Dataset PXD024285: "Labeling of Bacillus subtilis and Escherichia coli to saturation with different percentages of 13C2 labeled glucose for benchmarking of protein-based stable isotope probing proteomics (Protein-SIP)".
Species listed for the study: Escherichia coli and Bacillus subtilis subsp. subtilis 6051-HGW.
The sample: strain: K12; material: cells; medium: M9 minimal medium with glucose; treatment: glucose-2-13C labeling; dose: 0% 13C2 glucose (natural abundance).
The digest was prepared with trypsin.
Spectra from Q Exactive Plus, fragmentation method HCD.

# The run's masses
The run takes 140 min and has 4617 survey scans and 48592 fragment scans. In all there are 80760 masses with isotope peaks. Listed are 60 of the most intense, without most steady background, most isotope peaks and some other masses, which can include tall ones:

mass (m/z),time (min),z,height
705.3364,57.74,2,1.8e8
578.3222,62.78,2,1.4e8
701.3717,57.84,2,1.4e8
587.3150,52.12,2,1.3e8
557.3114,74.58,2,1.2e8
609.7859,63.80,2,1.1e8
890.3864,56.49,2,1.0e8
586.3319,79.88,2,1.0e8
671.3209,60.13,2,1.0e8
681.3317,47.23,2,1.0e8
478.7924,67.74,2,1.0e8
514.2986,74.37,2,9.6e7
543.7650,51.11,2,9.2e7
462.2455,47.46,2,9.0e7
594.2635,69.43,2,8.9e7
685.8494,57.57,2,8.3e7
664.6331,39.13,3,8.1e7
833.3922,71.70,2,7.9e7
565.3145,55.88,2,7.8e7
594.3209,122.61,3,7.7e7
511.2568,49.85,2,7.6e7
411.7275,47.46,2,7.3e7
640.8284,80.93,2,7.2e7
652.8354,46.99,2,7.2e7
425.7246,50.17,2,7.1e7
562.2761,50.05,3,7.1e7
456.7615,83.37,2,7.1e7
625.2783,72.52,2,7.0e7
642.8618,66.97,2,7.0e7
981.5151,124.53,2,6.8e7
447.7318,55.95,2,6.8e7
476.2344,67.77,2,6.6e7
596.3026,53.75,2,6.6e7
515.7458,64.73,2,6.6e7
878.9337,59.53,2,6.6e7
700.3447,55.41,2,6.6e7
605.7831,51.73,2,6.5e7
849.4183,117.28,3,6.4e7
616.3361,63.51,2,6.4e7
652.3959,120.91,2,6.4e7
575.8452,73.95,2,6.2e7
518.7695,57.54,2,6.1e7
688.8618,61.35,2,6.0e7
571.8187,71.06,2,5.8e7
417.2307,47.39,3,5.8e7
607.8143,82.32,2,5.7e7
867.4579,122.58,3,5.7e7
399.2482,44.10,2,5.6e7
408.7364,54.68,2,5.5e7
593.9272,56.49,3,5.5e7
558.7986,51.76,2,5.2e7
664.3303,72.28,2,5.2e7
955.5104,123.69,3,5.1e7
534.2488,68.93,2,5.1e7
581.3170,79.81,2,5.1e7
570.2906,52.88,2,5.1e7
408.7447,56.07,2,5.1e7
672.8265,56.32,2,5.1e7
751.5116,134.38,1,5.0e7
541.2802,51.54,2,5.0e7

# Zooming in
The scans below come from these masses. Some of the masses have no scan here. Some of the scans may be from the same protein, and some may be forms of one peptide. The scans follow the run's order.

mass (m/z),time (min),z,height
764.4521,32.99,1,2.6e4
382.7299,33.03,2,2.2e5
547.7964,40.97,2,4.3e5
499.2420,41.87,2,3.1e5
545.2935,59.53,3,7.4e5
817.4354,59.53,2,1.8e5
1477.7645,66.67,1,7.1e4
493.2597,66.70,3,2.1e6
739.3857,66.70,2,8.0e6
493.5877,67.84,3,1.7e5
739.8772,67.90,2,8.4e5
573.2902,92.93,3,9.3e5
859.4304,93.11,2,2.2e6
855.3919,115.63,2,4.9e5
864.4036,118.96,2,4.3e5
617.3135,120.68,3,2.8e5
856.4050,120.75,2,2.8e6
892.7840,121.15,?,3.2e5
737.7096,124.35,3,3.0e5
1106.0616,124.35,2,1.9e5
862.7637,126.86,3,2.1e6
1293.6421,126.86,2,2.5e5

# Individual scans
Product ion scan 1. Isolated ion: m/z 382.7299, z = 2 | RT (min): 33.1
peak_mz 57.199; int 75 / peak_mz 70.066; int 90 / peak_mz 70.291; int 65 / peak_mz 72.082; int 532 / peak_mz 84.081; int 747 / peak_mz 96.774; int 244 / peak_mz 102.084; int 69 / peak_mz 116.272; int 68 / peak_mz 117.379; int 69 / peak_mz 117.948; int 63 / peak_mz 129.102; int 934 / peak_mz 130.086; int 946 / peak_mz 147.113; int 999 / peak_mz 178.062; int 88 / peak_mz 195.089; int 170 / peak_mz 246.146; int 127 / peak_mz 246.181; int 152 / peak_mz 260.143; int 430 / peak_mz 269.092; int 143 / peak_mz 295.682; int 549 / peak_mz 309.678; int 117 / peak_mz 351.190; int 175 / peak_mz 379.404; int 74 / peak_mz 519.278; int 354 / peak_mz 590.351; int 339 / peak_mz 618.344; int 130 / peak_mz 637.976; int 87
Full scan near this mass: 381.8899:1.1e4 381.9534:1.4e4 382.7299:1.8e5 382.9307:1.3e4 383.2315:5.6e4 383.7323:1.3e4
Marked peaks: {"147.113": "y1", "246.181": "y2", "195.089": "b2", "351.190": "b3", "519.278": "b5", "260.143": "b5(2+)", "618.344": "b6", "309.678": "b6(2+)", "129.102": "y1-H2O", "130.086": "y1-NH3", "590.351": "a6", "70.066": "imm. P", "72.082": "imm. V", "84.081": "imm. K-NH3"}
Candidate: GHRPAVK 0.95
Source protein: Glutamine synthetase (glnA, P0A9C7)

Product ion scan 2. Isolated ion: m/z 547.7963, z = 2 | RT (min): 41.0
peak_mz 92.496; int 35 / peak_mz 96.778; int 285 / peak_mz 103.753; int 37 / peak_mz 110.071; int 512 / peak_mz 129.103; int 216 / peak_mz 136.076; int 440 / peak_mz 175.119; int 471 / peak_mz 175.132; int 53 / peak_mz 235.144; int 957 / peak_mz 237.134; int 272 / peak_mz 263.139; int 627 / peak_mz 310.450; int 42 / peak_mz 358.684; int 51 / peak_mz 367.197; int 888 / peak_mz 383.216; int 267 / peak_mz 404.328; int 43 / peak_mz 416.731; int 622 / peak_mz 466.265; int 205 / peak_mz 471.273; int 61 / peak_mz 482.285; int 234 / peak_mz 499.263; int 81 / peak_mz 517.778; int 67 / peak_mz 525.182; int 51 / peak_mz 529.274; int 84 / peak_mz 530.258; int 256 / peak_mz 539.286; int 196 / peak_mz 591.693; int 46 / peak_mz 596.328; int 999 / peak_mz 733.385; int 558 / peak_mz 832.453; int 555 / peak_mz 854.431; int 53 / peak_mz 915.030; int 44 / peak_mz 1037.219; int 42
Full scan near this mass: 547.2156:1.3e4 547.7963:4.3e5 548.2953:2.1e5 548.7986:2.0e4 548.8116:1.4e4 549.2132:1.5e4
Marked peaks: {"175.119": "y1", "383.216": "y3", "482.285": "y4", "596.328": "y5", "733.385": "y6", "367.197": "y6(2+)", "832.453": "y7", "416.731": "y7(2+)", "466.265": "y8(2+)", "263.139": "b2", "499.263": "b4", "358.684": "y6-NH3(2+)", "235.144": "a2", "471.273": "a4", "539.286": "p-NH3(2+)", "237.134": "internal VH", "110.071": "imm. H", "136.076": "imm. Y"}
Candidate: YVVHNVAHR 0.99
Source protein: Glutamine synthetase (glnA, P0A9C7)

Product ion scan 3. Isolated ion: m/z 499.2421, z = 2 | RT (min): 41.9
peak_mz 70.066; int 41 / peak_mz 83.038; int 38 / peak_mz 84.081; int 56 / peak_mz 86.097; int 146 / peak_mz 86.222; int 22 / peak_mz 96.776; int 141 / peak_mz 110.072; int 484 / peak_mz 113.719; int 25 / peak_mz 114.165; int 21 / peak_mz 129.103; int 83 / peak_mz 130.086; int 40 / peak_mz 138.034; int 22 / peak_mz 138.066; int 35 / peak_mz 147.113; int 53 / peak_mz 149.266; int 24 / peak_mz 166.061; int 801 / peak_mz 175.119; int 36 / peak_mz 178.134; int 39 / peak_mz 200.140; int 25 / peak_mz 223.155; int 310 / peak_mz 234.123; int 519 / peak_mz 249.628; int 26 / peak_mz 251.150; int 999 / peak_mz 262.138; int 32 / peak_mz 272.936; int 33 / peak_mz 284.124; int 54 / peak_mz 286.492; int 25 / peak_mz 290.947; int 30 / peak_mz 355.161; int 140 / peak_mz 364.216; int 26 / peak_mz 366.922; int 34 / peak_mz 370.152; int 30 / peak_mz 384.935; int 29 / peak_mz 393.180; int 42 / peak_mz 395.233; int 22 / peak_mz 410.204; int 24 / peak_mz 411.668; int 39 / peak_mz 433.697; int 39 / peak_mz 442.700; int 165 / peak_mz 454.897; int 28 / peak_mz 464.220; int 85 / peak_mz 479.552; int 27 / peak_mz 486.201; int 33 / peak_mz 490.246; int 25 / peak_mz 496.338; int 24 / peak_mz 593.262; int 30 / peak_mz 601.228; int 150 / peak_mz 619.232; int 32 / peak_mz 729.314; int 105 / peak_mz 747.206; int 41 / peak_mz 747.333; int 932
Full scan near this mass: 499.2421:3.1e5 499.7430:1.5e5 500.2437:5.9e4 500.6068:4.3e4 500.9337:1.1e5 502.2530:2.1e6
Marked peaks: {"147.113": "y1", "262.138": "y2", "393.180": "y3", "464.220": "y4", "593.262": "y5", "747.333": "y7", "442.700": "y8(2+)", "251.150": "b2", "129.103": "y1-H2O", "130.086": "y1-NH3", "433.697": "y8-H2O(2+)", "223.155": "a2", "284.124": "internal PGE", "355.161": "internal PGEA", "486.201": "internal PGEAM", "601.228": "internal PGEAMD", "70.066": "imm. P", "84.081": "imm. K-NH3", "86.097": "imm. L/I", "110.072": "imm. H"}
Candidate: IHPGEAMDK 0.99
Source protein: Glutamine synthetase (glnA, P0A9C7)

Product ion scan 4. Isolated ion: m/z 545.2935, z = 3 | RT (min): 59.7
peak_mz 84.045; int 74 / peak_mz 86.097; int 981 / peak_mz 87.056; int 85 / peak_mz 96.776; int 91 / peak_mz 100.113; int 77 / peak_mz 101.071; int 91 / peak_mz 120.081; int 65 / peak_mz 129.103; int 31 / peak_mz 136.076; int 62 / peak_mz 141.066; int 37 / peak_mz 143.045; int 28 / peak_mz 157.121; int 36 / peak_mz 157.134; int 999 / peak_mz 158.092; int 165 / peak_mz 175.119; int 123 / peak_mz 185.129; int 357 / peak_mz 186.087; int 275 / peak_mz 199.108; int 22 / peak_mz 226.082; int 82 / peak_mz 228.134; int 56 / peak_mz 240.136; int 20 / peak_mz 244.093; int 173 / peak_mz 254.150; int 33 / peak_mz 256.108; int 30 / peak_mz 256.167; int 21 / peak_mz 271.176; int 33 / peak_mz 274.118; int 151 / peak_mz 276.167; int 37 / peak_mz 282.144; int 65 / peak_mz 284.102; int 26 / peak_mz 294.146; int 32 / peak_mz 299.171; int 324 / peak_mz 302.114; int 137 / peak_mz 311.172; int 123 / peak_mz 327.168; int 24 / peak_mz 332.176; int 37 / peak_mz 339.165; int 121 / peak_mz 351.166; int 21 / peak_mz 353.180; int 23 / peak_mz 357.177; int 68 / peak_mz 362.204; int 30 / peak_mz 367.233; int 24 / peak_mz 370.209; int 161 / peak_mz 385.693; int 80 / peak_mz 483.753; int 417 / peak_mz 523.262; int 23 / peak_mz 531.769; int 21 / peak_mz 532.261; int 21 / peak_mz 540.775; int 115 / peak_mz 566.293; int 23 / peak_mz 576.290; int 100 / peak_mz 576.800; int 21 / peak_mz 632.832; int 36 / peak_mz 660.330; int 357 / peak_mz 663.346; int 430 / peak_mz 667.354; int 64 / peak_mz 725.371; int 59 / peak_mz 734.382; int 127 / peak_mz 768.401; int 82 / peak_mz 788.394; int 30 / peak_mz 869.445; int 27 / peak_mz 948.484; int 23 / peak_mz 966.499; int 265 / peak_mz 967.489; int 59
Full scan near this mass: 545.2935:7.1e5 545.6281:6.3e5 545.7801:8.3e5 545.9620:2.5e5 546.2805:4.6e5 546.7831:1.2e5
Marked peaks: {"175.119": "y1", "667.354": "y5", "768.401": "y6", "869.445": "y7", "966.499": "y8", "483.753": "y8(2+)", "540.775": "y9(2+)", "576.290": "y10(2+)", "632.832": "y11(2+)", "725.371": "y13(2+)", "185.129": "b2", "299.171": "b3", "370.209": "b4", "158.092": "y1-NH3", "948.484": "y8-H2O", "531.769": "y9-H2O(2+)", "532.261": "y9-NH3(2+)", "282.144": "b3-NH3", "353.180": "b4-NH3", "157.134": "a2", "271.176": "a3", "186.087": "internal NA", "199.108": "internal PT", "228.134": "internal IN", "256.167": "internal ALA", "86.097": "imm. L/I", "87.056": "imm. N", "136.076": "imm. Y"}
Candidate: AINALANPTTNSYKR 0.99
Source protein: Glutamine synthetase (glnA, P0A9C7)
Likely also present: ENIAPGFSQK (2+, m/z 545.78): b2 244.093, b3 357.177, y3 362.204, y5 566.293, y6 663.346, y7 734.382

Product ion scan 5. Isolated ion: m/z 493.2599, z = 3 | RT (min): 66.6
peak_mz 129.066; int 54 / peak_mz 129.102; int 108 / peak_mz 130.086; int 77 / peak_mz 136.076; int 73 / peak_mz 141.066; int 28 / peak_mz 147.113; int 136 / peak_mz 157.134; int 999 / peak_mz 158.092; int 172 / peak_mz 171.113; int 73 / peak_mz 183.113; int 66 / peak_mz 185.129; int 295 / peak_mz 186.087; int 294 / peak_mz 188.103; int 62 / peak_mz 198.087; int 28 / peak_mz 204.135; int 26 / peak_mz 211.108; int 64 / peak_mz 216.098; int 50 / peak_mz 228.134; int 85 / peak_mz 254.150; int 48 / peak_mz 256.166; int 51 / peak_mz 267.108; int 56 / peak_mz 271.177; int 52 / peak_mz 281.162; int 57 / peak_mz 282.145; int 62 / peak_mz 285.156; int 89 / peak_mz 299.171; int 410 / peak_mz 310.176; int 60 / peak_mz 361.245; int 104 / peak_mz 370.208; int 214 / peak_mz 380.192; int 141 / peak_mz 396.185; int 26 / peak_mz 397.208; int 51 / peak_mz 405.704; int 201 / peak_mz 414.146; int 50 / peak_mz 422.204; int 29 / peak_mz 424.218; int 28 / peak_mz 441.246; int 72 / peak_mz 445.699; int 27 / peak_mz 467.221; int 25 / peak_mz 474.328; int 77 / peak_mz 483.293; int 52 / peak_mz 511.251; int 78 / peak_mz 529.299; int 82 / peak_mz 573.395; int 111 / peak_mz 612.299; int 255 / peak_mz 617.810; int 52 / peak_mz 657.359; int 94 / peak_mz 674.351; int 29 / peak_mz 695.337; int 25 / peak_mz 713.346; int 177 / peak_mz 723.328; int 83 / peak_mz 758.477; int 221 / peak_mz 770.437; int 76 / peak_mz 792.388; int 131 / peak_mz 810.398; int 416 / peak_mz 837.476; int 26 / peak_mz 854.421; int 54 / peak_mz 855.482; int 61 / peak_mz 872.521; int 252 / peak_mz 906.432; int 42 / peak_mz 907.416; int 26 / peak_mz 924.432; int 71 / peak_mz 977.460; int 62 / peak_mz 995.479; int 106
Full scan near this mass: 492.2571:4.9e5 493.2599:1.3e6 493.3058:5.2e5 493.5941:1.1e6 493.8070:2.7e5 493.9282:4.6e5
Against scan 4, the neutral mass is about 156.10 Da lighter. The peaks in common include that scan's b2, b3 and b4. Shifted by that mass, divided by the ion's charge: that scan's y5 to 511.251 (y4 here), y6 to 612.299 (y5 here), y7 to 713.346 (y6 here), y8 to 810.398 (y7 here), y8(2+) to 405.704 (y7(2+) here).
Marked peaks: {"147.113": "y1", "310.176": "y2", "397.208": "y3", "511.251": "y4", "612.299": "y5", "713.346": "y6", "810.398": "y7", "405.704": "y7(2+)", "995.479": "y9", "185.129": "b2", "299.171": "b3", "370.208": "b4", "483.293": "b5", "129.102": "y1-H2O", "130.086": "y1-NH3", "695.337": "y6-H2O", "792.388": "y7-H2O", "906.432": "y8-H2O", "907.416": "y8-NH3", "977.460": "y9-H2O", "281.162": "b3-H2O", "282.145": "b3-NH3", "157.134": "a2", "271.177": "a3", "158.092": "internal NA-CO", "186.087": "internal NA", "188.103": "internal TN-CO", "198.087": "internal TN-H2O", "216.098": "internal TN", "256.166": "internal ALA", "136.076": "imm. Y"}
Candidate: AINALANPTTNSYK 0.99
Source protein: Glutamine synthetase (glnA, P0A9C7)
Likely also present: INGQVITIK (2+, m/z 493.31): b2 228.134, b3 285.156, y3 361.245, y4 474.328, y5 573.395, y7 758.477, y8 872.521

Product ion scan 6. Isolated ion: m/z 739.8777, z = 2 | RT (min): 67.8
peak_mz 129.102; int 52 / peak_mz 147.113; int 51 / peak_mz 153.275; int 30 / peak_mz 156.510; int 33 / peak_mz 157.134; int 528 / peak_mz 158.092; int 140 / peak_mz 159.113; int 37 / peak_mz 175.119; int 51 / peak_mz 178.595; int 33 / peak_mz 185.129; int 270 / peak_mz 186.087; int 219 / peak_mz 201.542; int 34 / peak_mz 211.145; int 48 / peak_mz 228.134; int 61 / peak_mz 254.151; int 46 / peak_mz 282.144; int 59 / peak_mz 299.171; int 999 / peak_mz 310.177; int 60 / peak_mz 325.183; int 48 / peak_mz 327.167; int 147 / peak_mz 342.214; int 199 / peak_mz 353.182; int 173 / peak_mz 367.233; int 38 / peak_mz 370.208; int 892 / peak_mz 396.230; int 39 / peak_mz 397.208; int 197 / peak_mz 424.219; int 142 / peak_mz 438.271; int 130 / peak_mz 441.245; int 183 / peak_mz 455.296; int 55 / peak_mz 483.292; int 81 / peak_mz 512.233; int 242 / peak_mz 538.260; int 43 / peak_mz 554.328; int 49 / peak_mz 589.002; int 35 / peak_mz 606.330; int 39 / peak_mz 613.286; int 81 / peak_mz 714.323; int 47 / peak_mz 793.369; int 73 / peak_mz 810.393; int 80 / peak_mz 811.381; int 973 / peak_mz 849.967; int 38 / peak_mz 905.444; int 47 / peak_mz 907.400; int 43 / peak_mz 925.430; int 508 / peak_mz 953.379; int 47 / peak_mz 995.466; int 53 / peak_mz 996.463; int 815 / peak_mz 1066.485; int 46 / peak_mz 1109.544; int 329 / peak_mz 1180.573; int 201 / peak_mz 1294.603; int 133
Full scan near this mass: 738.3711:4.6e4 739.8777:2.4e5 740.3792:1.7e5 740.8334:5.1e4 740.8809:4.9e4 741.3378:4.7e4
Against scan 5, this peptide measures about 0.98 Da heavier. The peaks in common include scan 5's b2, b3, b4, b5, y1, y2 and y3. Shifted by that mass: that scan's y4 to 512.233, y5 to 613.286, y6 to 714.323, y7 to 811.381, y9 to 996.463.
Marked peaks: {"147.113": "y1", "310.177": "y2", "397.208": "y3", "512.233": "y4", "613.286": "y5", "714.323": "y6", "811.381": "y7", "925.430": "y8", "996.463": "y9", "1109.544": "y10", "1180.573": "y11", "185.129": "b2", "299.171": "b3", "370.208": "b4", "483.292": "b5", "554.328": "b6", "129.102": "y1-H2O", "793.369": "y7-H2O", "282.144": "b3-NH3", "353.182": "b4-NH3", "157.134": "a2", "342.214": "a4", "455.296": "a5", "158.092": "internal NA-CO", "186.087": "internal NA", "228.134": "internal IN"}
Candidate: AINALANPTTN(+0.98)SYK 0.99
Source protein: Glutamine synthetase (glnA, P0A9C7)

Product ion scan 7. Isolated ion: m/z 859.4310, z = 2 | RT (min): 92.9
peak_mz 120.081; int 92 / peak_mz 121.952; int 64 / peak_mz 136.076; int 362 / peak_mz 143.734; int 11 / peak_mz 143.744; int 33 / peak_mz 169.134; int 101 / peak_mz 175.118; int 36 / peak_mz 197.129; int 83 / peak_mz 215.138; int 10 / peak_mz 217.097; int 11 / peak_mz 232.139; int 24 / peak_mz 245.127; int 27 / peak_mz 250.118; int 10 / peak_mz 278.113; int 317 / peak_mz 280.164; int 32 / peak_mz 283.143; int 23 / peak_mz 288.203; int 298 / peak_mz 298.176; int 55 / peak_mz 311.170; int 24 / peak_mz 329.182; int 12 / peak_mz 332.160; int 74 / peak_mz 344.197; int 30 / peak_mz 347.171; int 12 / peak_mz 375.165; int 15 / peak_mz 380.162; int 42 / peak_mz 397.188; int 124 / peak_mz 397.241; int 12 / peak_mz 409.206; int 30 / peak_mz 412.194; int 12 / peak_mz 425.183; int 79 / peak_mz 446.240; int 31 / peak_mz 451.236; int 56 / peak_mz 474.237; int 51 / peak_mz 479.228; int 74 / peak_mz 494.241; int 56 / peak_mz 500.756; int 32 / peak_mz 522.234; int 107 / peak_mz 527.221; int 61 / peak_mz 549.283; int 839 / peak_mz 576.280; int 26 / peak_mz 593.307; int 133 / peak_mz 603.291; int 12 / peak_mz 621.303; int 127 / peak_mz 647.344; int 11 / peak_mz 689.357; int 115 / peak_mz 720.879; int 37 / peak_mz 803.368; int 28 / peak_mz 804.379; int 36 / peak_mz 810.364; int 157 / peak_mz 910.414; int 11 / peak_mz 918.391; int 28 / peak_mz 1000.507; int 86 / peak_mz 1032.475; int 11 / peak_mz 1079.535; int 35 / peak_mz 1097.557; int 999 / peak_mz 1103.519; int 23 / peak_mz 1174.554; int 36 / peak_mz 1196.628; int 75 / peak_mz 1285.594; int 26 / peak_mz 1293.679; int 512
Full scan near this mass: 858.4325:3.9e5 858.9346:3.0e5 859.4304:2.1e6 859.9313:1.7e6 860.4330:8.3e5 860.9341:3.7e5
Marked peaks: {"175.118": "y1", "288.203": "y2", "689.357": "y6", "804.379": "y7", "1000.507": "y9", "500.756": "y9(2+)", "1097.557": "y10", "549.283": "y10(2+)", "1196.628": "y11", "1293.679": "y12", "647.344": "y12(2+)", "720.879": "y13(2+)", "278.113": "b3", "425.183": "b4", "522.234": "b5", "621.303": "b6", "603.291": "b6-H2O", "250.118": "a3", "397.188": "a4", "494.241": "a5", "593.307": "a6", "169.134": "internal PV-CO", "197.129": "internal PV", "245.127": "internal FP", "344.197": "internal FPV", "409.206": "internal PPVD", "120.081": "imm. F", "136.076": "imm. Y"}
Candidate: GGYFPVPPVDSAQDIR 0.99
Source protein: Glutamine synthetase (glnA, P0A9C7)

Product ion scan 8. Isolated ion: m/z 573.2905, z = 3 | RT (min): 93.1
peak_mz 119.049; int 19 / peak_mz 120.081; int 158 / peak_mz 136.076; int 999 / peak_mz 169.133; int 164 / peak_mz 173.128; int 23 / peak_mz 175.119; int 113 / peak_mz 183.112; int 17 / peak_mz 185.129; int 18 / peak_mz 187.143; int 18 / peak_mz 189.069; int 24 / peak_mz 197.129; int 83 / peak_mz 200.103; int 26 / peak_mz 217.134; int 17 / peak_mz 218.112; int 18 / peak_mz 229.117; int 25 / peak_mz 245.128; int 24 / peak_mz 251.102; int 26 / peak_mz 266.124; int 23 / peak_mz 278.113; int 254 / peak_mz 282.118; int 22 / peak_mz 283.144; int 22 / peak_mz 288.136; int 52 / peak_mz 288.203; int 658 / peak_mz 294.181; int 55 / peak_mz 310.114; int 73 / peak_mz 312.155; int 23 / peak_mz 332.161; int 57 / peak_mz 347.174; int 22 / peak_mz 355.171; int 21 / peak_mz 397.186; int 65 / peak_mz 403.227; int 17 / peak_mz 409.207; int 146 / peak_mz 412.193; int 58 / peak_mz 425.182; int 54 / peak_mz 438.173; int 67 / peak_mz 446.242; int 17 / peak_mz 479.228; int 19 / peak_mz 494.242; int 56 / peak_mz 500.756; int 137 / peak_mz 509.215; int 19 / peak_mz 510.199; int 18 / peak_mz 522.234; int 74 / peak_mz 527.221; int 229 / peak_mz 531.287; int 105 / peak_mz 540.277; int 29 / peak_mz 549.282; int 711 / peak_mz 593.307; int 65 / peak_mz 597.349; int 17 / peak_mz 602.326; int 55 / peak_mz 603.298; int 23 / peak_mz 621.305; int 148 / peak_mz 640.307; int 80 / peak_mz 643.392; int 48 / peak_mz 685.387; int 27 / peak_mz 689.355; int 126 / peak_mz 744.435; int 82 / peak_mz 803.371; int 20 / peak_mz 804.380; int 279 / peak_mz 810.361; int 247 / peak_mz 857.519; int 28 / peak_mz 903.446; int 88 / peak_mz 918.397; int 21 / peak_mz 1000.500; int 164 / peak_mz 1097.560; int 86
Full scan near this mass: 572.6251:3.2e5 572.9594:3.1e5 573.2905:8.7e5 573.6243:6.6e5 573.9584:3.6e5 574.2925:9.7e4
The same neutral mass as scan 7, in a different charge state and at about the same time. Shared peaks include that scan's y1, y2, y6, y7, y9, y9(2+), y10 and y10(2+).
Marked peaks: {"175.119": "y1", "288.203": "y2", "403.227": "y3", "531.287": "y4", "602.326": "y5", "689.355": "y6", "804.380": "y7", "903.446": "y8", "1000.500": "y9", "500.756": "y9(2+)", "1097.560": "y10", "549.282": "y10(2+)", "278.113": "b3", "425.182": "b4", "522.234": "b5", "621.305": "b6", "540.277": "y10-H2O(2+)", "603.298": "b6-H2O", "397.186": "a4", "494.242": "a5", "593.307": "a6", "169.133": "internal PV-CO", "197.129": "internal PV", "200.103": "internal AQ", "217.134": "internal FP-CO", "229.117": "internal DI", "245.128": "internal FP", "294.181": "internal PVP", "312.155": "internal PVD", "409.207": "internal PPVD", "120.081": "imm. F", "136.076": "imm. Y"}
Candidate: GGYFPVPPVDSAQDIR 0.99
Source protein: Glutamine synthetase (glnA, P0A9C7)

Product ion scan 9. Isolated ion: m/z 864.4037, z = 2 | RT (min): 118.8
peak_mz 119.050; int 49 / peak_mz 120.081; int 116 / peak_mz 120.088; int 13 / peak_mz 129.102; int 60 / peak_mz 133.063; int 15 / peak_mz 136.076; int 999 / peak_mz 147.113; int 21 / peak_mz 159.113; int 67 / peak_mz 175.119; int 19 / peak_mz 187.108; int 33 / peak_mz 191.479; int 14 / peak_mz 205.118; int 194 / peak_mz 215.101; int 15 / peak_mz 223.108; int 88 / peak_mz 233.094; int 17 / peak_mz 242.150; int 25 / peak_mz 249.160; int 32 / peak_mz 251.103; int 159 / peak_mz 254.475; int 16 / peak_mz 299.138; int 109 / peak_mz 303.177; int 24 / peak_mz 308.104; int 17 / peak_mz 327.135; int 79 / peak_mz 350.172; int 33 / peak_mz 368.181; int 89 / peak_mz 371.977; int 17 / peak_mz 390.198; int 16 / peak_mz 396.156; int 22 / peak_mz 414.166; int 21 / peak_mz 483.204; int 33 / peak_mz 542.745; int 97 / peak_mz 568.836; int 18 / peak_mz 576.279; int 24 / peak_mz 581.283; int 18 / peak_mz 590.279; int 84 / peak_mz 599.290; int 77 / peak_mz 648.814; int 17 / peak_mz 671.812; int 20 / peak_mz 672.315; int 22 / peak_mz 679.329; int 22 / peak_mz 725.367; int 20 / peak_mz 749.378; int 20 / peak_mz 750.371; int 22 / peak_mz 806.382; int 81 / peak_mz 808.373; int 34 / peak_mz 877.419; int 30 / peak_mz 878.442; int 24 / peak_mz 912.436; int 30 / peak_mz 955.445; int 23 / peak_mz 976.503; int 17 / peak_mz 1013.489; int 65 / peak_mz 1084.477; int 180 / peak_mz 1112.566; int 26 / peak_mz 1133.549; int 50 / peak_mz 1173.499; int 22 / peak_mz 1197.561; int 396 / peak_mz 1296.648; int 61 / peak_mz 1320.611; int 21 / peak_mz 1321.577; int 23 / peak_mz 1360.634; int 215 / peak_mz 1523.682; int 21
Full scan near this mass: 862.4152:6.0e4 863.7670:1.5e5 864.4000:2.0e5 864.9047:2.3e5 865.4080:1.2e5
Marked peaks: {"205.118": "y2", "368.181": "y3", "483.204": "b4", "679.329": "b6", "808.373": "b7", "955.445": "b8", "1084.477": "b9", "542.745": "b9(2+)", "1197.561": "b10", "599.290": "b10(2+)", "1360.634": "b11", "1523.682": "b12", "187.108": "y2-H2O", "350.172": "y3-H2O", "590.279": "b10-H2O(2+)", "671.812": "b11-H2O(2+)", "223.108": "internal YS-CO", "233.094": "internal YS-H2O", "251.103": "internal YS", "299.138": "internal YY-CO", "327.135": "internal YY", "396.156": "internal YYS-H2O", "414.166": "internal YYS", "120.081": "imm. F", "136.076": "imm. Y", "672.315": "b11-H2O(2+) 13C"}
Candidate: M(+15.99)TPHPVEFELYYSV 0.95
Source protein: Glutamine synthetase (glnA, P0A9C7)

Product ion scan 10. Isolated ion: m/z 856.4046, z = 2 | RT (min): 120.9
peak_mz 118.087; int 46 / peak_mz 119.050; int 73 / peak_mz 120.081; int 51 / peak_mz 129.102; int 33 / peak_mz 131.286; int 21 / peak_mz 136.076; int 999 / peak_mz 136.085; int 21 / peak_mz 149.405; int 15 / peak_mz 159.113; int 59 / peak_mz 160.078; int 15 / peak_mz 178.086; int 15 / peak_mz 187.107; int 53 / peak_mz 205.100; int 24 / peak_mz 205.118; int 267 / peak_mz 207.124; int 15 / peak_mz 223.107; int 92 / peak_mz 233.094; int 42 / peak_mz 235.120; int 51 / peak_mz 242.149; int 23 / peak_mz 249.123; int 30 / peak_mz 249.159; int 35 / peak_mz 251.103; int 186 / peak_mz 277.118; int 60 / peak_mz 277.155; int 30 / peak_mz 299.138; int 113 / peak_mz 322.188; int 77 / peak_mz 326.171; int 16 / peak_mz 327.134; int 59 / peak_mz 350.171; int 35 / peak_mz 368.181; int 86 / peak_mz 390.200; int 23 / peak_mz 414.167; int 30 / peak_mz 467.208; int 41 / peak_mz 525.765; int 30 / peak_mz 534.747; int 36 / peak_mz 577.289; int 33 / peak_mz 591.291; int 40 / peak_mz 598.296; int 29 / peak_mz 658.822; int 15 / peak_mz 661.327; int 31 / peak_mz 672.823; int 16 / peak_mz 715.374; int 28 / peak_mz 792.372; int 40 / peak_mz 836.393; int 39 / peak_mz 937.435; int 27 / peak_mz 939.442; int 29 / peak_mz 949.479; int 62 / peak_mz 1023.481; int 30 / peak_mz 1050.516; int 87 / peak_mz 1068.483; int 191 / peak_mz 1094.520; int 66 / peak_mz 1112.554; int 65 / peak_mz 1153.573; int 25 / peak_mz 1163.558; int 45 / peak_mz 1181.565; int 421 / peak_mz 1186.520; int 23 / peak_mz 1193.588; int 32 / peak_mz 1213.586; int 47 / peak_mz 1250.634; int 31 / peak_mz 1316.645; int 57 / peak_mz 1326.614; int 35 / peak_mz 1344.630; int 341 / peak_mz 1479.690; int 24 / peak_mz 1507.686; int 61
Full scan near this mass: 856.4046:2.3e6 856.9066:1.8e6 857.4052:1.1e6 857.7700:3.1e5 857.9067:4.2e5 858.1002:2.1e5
Against scan 9, this peptide measures about 16.00 Da lighter. The peaks in common include that scan's y2 and y3. Moved by the same mass, divided by the ion's charge: that scan's b4 to 467.208, b7 to 792.372, b8 to 939.442, b9 to 1068.483, b9(2+) to 534.747.
Marked peaks: {"118.087": "y1", "205.118": "y2", "368.181": "y3", "233.094": "b2", "467.208": "b4", "792.372": "b7", "939.442": "b8", "1068.483": "b9", "534.747": "b9(2+)", "1181.565": "b10", "591.291": "b10(2+)", "1344.630": "b11", "672.823": "b11(2+)", "1507.686": "b12", "187.107": "y2-H2O", "350.171": "y3-H2O", "1163.558": "b10-H2O", "1326.614": "b11-H2O", "205.100": "a2", "1153.573": "a10", "1479.690": "a12", "207.124": "internal PH-CO", "223.107": "internal YS-CO", "235.120": "internal PH", "249.123": "internal EF-CO", "249.159": "internal LY-CO", "251.103": "internal YS", "277.118": "internal EF", "277.155": "internal LY", "299.138": "internal YY-CO", "326.171": "internal PVE", "327.134": "internal YY", "390.200": "internal FEL", "414.167": "internal YYS", "120.081": "imm. F", "136.076": "imm. Y"}
Candidate: MTPHPVEFELYYSV 0.99
Source protein: Glutamine synthetase (glnA, P0A9C7)

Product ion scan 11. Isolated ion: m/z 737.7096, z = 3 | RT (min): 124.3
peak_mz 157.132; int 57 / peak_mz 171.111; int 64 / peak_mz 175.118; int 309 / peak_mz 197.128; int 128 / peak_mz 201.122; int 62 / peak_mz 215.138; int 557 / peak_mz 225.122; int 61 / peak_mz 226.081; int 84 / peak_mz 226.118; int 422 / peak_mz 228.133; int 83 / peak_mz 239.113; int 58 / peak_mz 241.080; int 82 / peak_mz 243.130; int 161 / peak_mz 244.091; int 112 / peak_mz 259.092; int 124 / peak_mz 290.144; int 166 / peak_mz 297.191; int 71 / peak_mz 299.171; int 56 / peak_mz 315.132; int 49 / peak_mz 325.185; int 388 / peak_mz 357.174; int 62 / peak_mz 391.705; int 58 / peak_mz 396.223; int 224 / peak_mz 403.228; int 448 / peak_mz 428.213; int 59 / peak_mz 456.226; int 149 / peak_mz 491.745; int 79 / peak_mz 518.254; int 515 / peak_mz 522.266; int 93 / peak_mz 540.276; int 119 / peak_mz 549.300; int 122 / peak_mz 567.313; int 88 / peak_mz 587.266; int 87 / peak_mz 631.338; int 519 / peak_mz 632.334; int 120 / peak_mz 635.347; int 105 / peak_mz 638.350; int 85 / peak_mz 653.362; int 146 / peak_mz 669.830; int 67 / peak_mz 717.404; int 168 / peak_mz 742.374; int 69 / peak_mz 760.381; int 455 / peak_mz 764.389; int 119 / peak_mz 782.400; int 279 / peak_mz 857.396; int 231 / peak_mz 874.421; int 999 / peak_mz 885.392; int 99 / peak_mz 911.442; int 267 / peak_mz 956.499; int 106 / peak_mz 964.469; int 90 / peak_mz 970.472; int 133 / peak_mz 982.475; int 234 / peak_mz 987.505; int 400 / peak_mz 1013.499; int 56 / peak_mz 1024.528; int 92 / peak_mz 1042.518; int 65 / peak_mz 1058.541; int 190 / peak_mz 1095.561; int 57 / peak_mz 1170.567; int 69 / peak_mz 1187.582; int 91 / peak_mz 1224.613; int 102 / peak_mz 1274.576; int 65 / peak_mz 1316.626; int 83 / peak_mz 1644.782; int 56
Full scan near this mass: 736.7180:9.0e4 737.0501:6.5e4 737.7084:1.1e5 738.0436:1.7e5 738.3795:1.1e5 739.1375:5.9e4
Marked peaks: {"175.118": "y1", "290.144": "y2", "403.228": "y3", "518.254": "y4", "631.338": "y5", "760.381": "y6", "874.421": "y7", "987.505": "y8", "1058.541": "y9", "1187.582": "y10", "1316.626": "y11", "243.130": "b2", "567.313": "b5", "638.350": "b6", "782.400": "b8", "1024.528": "b10", "1224.613": "b12", "742.374": "y6-H2O", "857.396": "y7-NH3", "970.472": "y8-NH3", "1170.567": "y10-NH3", "225.122": "b2-H2O", "549.300": "b5-H2O", "764.389": "b8-H2O", "215.138": "a2", "171.111": "internal VA", "201.122": "internal SL", "226.081": "internal NE-H2O", "226.118": "internal PQ", "228.133": "internal QV", "241.080": "internal EE-H2O", "244.091": "internal NE", "259.092": "internal EE", "299.171": "internal QVA", "325.185": "internal PQV", "357.174": "internal LNE", "396.223": "internal PQVA", "428.213": "internal EALN", "540.276": "internal PQVAGS"}
Candidate: EIPQVAGSLEEALNELDLDR 0.99
Source protein: Glutamine synthetase (glnA, P0A9C7)

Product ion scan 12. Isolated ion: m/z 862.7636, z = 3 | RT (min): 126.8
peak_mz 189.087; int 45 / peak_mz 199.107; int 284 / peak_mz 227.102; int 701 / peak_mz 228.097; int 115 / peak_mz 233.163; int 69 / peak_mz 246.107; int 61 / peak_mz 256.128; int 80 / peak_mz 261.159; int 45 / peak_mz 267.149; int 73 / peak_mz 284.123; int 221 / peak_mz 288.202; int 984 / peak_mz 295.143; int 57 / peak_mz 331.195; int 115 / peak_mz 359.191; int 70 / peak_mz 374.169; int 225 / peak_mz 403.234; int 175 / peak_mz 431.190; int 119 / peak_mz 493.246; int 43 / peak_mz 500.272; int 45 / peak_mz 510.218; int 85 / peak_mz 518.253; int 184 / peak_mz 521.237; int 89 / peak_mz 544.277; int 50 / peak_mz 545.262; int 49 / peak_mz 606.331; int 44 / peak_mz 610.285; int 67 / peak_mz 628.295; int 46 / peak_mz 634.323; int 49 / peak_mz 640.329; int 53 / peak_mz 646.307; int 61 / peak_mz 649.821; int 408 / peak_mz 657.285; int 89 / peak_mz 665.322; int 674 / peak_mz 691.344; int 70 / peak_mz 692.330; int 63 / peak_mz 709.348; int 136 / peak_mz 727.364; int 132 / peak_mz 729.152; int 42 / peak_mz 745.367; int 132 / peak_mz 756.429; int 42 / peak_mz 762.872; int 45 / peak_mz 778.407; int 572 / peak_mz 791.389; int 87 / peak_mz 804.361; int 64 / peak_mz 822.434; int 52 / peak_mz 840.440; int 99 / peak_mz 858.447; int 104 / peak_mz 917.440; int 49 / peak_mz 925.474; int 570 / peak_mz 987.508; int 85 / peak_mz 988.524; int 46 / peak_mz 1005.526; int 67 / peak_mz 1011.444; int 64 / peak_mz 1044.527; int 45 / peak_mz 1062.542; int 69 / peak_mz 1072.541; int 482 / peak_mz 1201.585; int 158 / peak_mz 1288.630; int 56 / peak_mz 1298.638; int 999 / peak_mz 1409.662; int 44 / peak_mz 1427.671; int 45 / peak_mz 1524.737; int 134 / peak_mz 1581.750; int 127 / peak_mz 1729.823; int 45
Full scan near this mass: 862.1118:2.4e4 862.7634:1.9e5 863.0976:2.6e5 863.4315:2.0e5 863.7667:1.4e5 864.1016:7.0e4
Marked peaks: {"288.202": "y2", "403.234": "y3", "518.253": "y4", "665.322": "y5", "778.407": "y6", "925.474": "y7", "1072.541": "y8", "1201.585": "y9", "1298.638": "y10", "649.821": "y10(2+)", "1427.671": "y11", "1524.737": "y12", "762.872": "y12(2+)", "1581.750": "y13", "791.389": "y13(2+)", "189.087": "b2", "246.107": "b3", "359.191": "b4", "545.262": "b6", "646.307": "b7", "745.367": "b8", "858.447": "b9", "1005.526": "b10", "1062.542": "b11", "1288.630": "b13", "1409.662": "y11-H2O", "228.097": "b3-H2O", "628.295": "b7-H2O", "727.364": "b8-H2O", "840.440": "b9-H2O", "987.508": "b10-H2O", "1044.527": "b11-H2O", "331.195": "a4", "199.107": "internal PE-CO", "227.102": "internal PE", "233.163": "internal LF-CO", "261.159": "internal LF", "267.149": "internal FF-CO", "284.123": "internal GPE", "295.143": "internal FF", "374.169": "internal PEF", "431.190": "internal FGPE", "521.237": "internal PEFF", "634.323": "internal PEFFL"}
Candidate: STGIADTVLFGPEPEFFLFDDIR 0.99
Source protein: Glutamine synthetase (glnA, P0A9C7)

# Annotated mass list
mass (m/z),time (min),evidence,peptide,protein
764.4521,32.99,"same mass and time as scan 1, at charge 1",GHRPAVK,glnA
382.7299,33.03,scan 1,GHRPAVK,glnA
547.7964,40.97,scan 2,YVVHNVAHR,glnA
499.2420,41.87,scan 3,IHPGEAMDK,glnA
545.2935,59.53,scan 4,AINALANPTTNSYKR,glnA
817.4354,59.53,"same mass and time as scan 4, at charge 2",AINALANPTTNSYKR,glnA
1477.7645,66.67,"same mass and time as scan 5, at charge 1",AINALANPTTNSYK,glnA
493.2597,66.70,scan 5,AINALANPTTNSYK,glnA
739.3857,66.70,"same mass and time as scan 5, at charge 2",AINALANPTTNSYK,glnA
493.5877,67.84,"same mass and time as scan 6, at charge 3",AINALANPTTN(+0.98)SYK,glnA
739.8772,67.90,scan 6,AINALANPTTN(+0.98)SYK,glnA
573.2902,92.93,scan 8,GGYFPVPPVDSAQDIR,glnA
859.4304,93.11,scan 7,GGYFPVPPVDSAQDIR,glnA
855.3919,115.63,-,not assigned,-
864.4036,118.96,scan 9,M(+15.99)TPHPVEFELYYSV,glnA
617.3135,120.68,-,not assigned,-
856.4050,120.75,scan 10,MTPHPVEFELYYSV,glnA
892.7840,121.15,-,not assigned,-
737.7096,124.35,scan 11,EIPQVAGSLEEALNELDLDR,glnA
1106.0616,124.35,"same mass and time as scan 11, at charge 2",EIPQVAGSLEEALNELDLDR,glnA
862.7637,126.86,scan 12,STGIADTVLFGPEPEFFLFDDIR,glnA
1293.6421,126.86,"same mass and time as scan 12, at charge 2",STGIADTVLFGPEPEFFLFDDIR,glnA

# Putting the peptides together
- Scans 1, 2, 3, 4, 5, 6, 7, 8, 9, 10, 11 and 12: 9 peptides of Glutamine synthetase (glnA, P0A9C7). These scans cover residues 118-140, 171-193, 241-249, 308-322, 387-395, 407-426 and 456-469 of its 469 residues.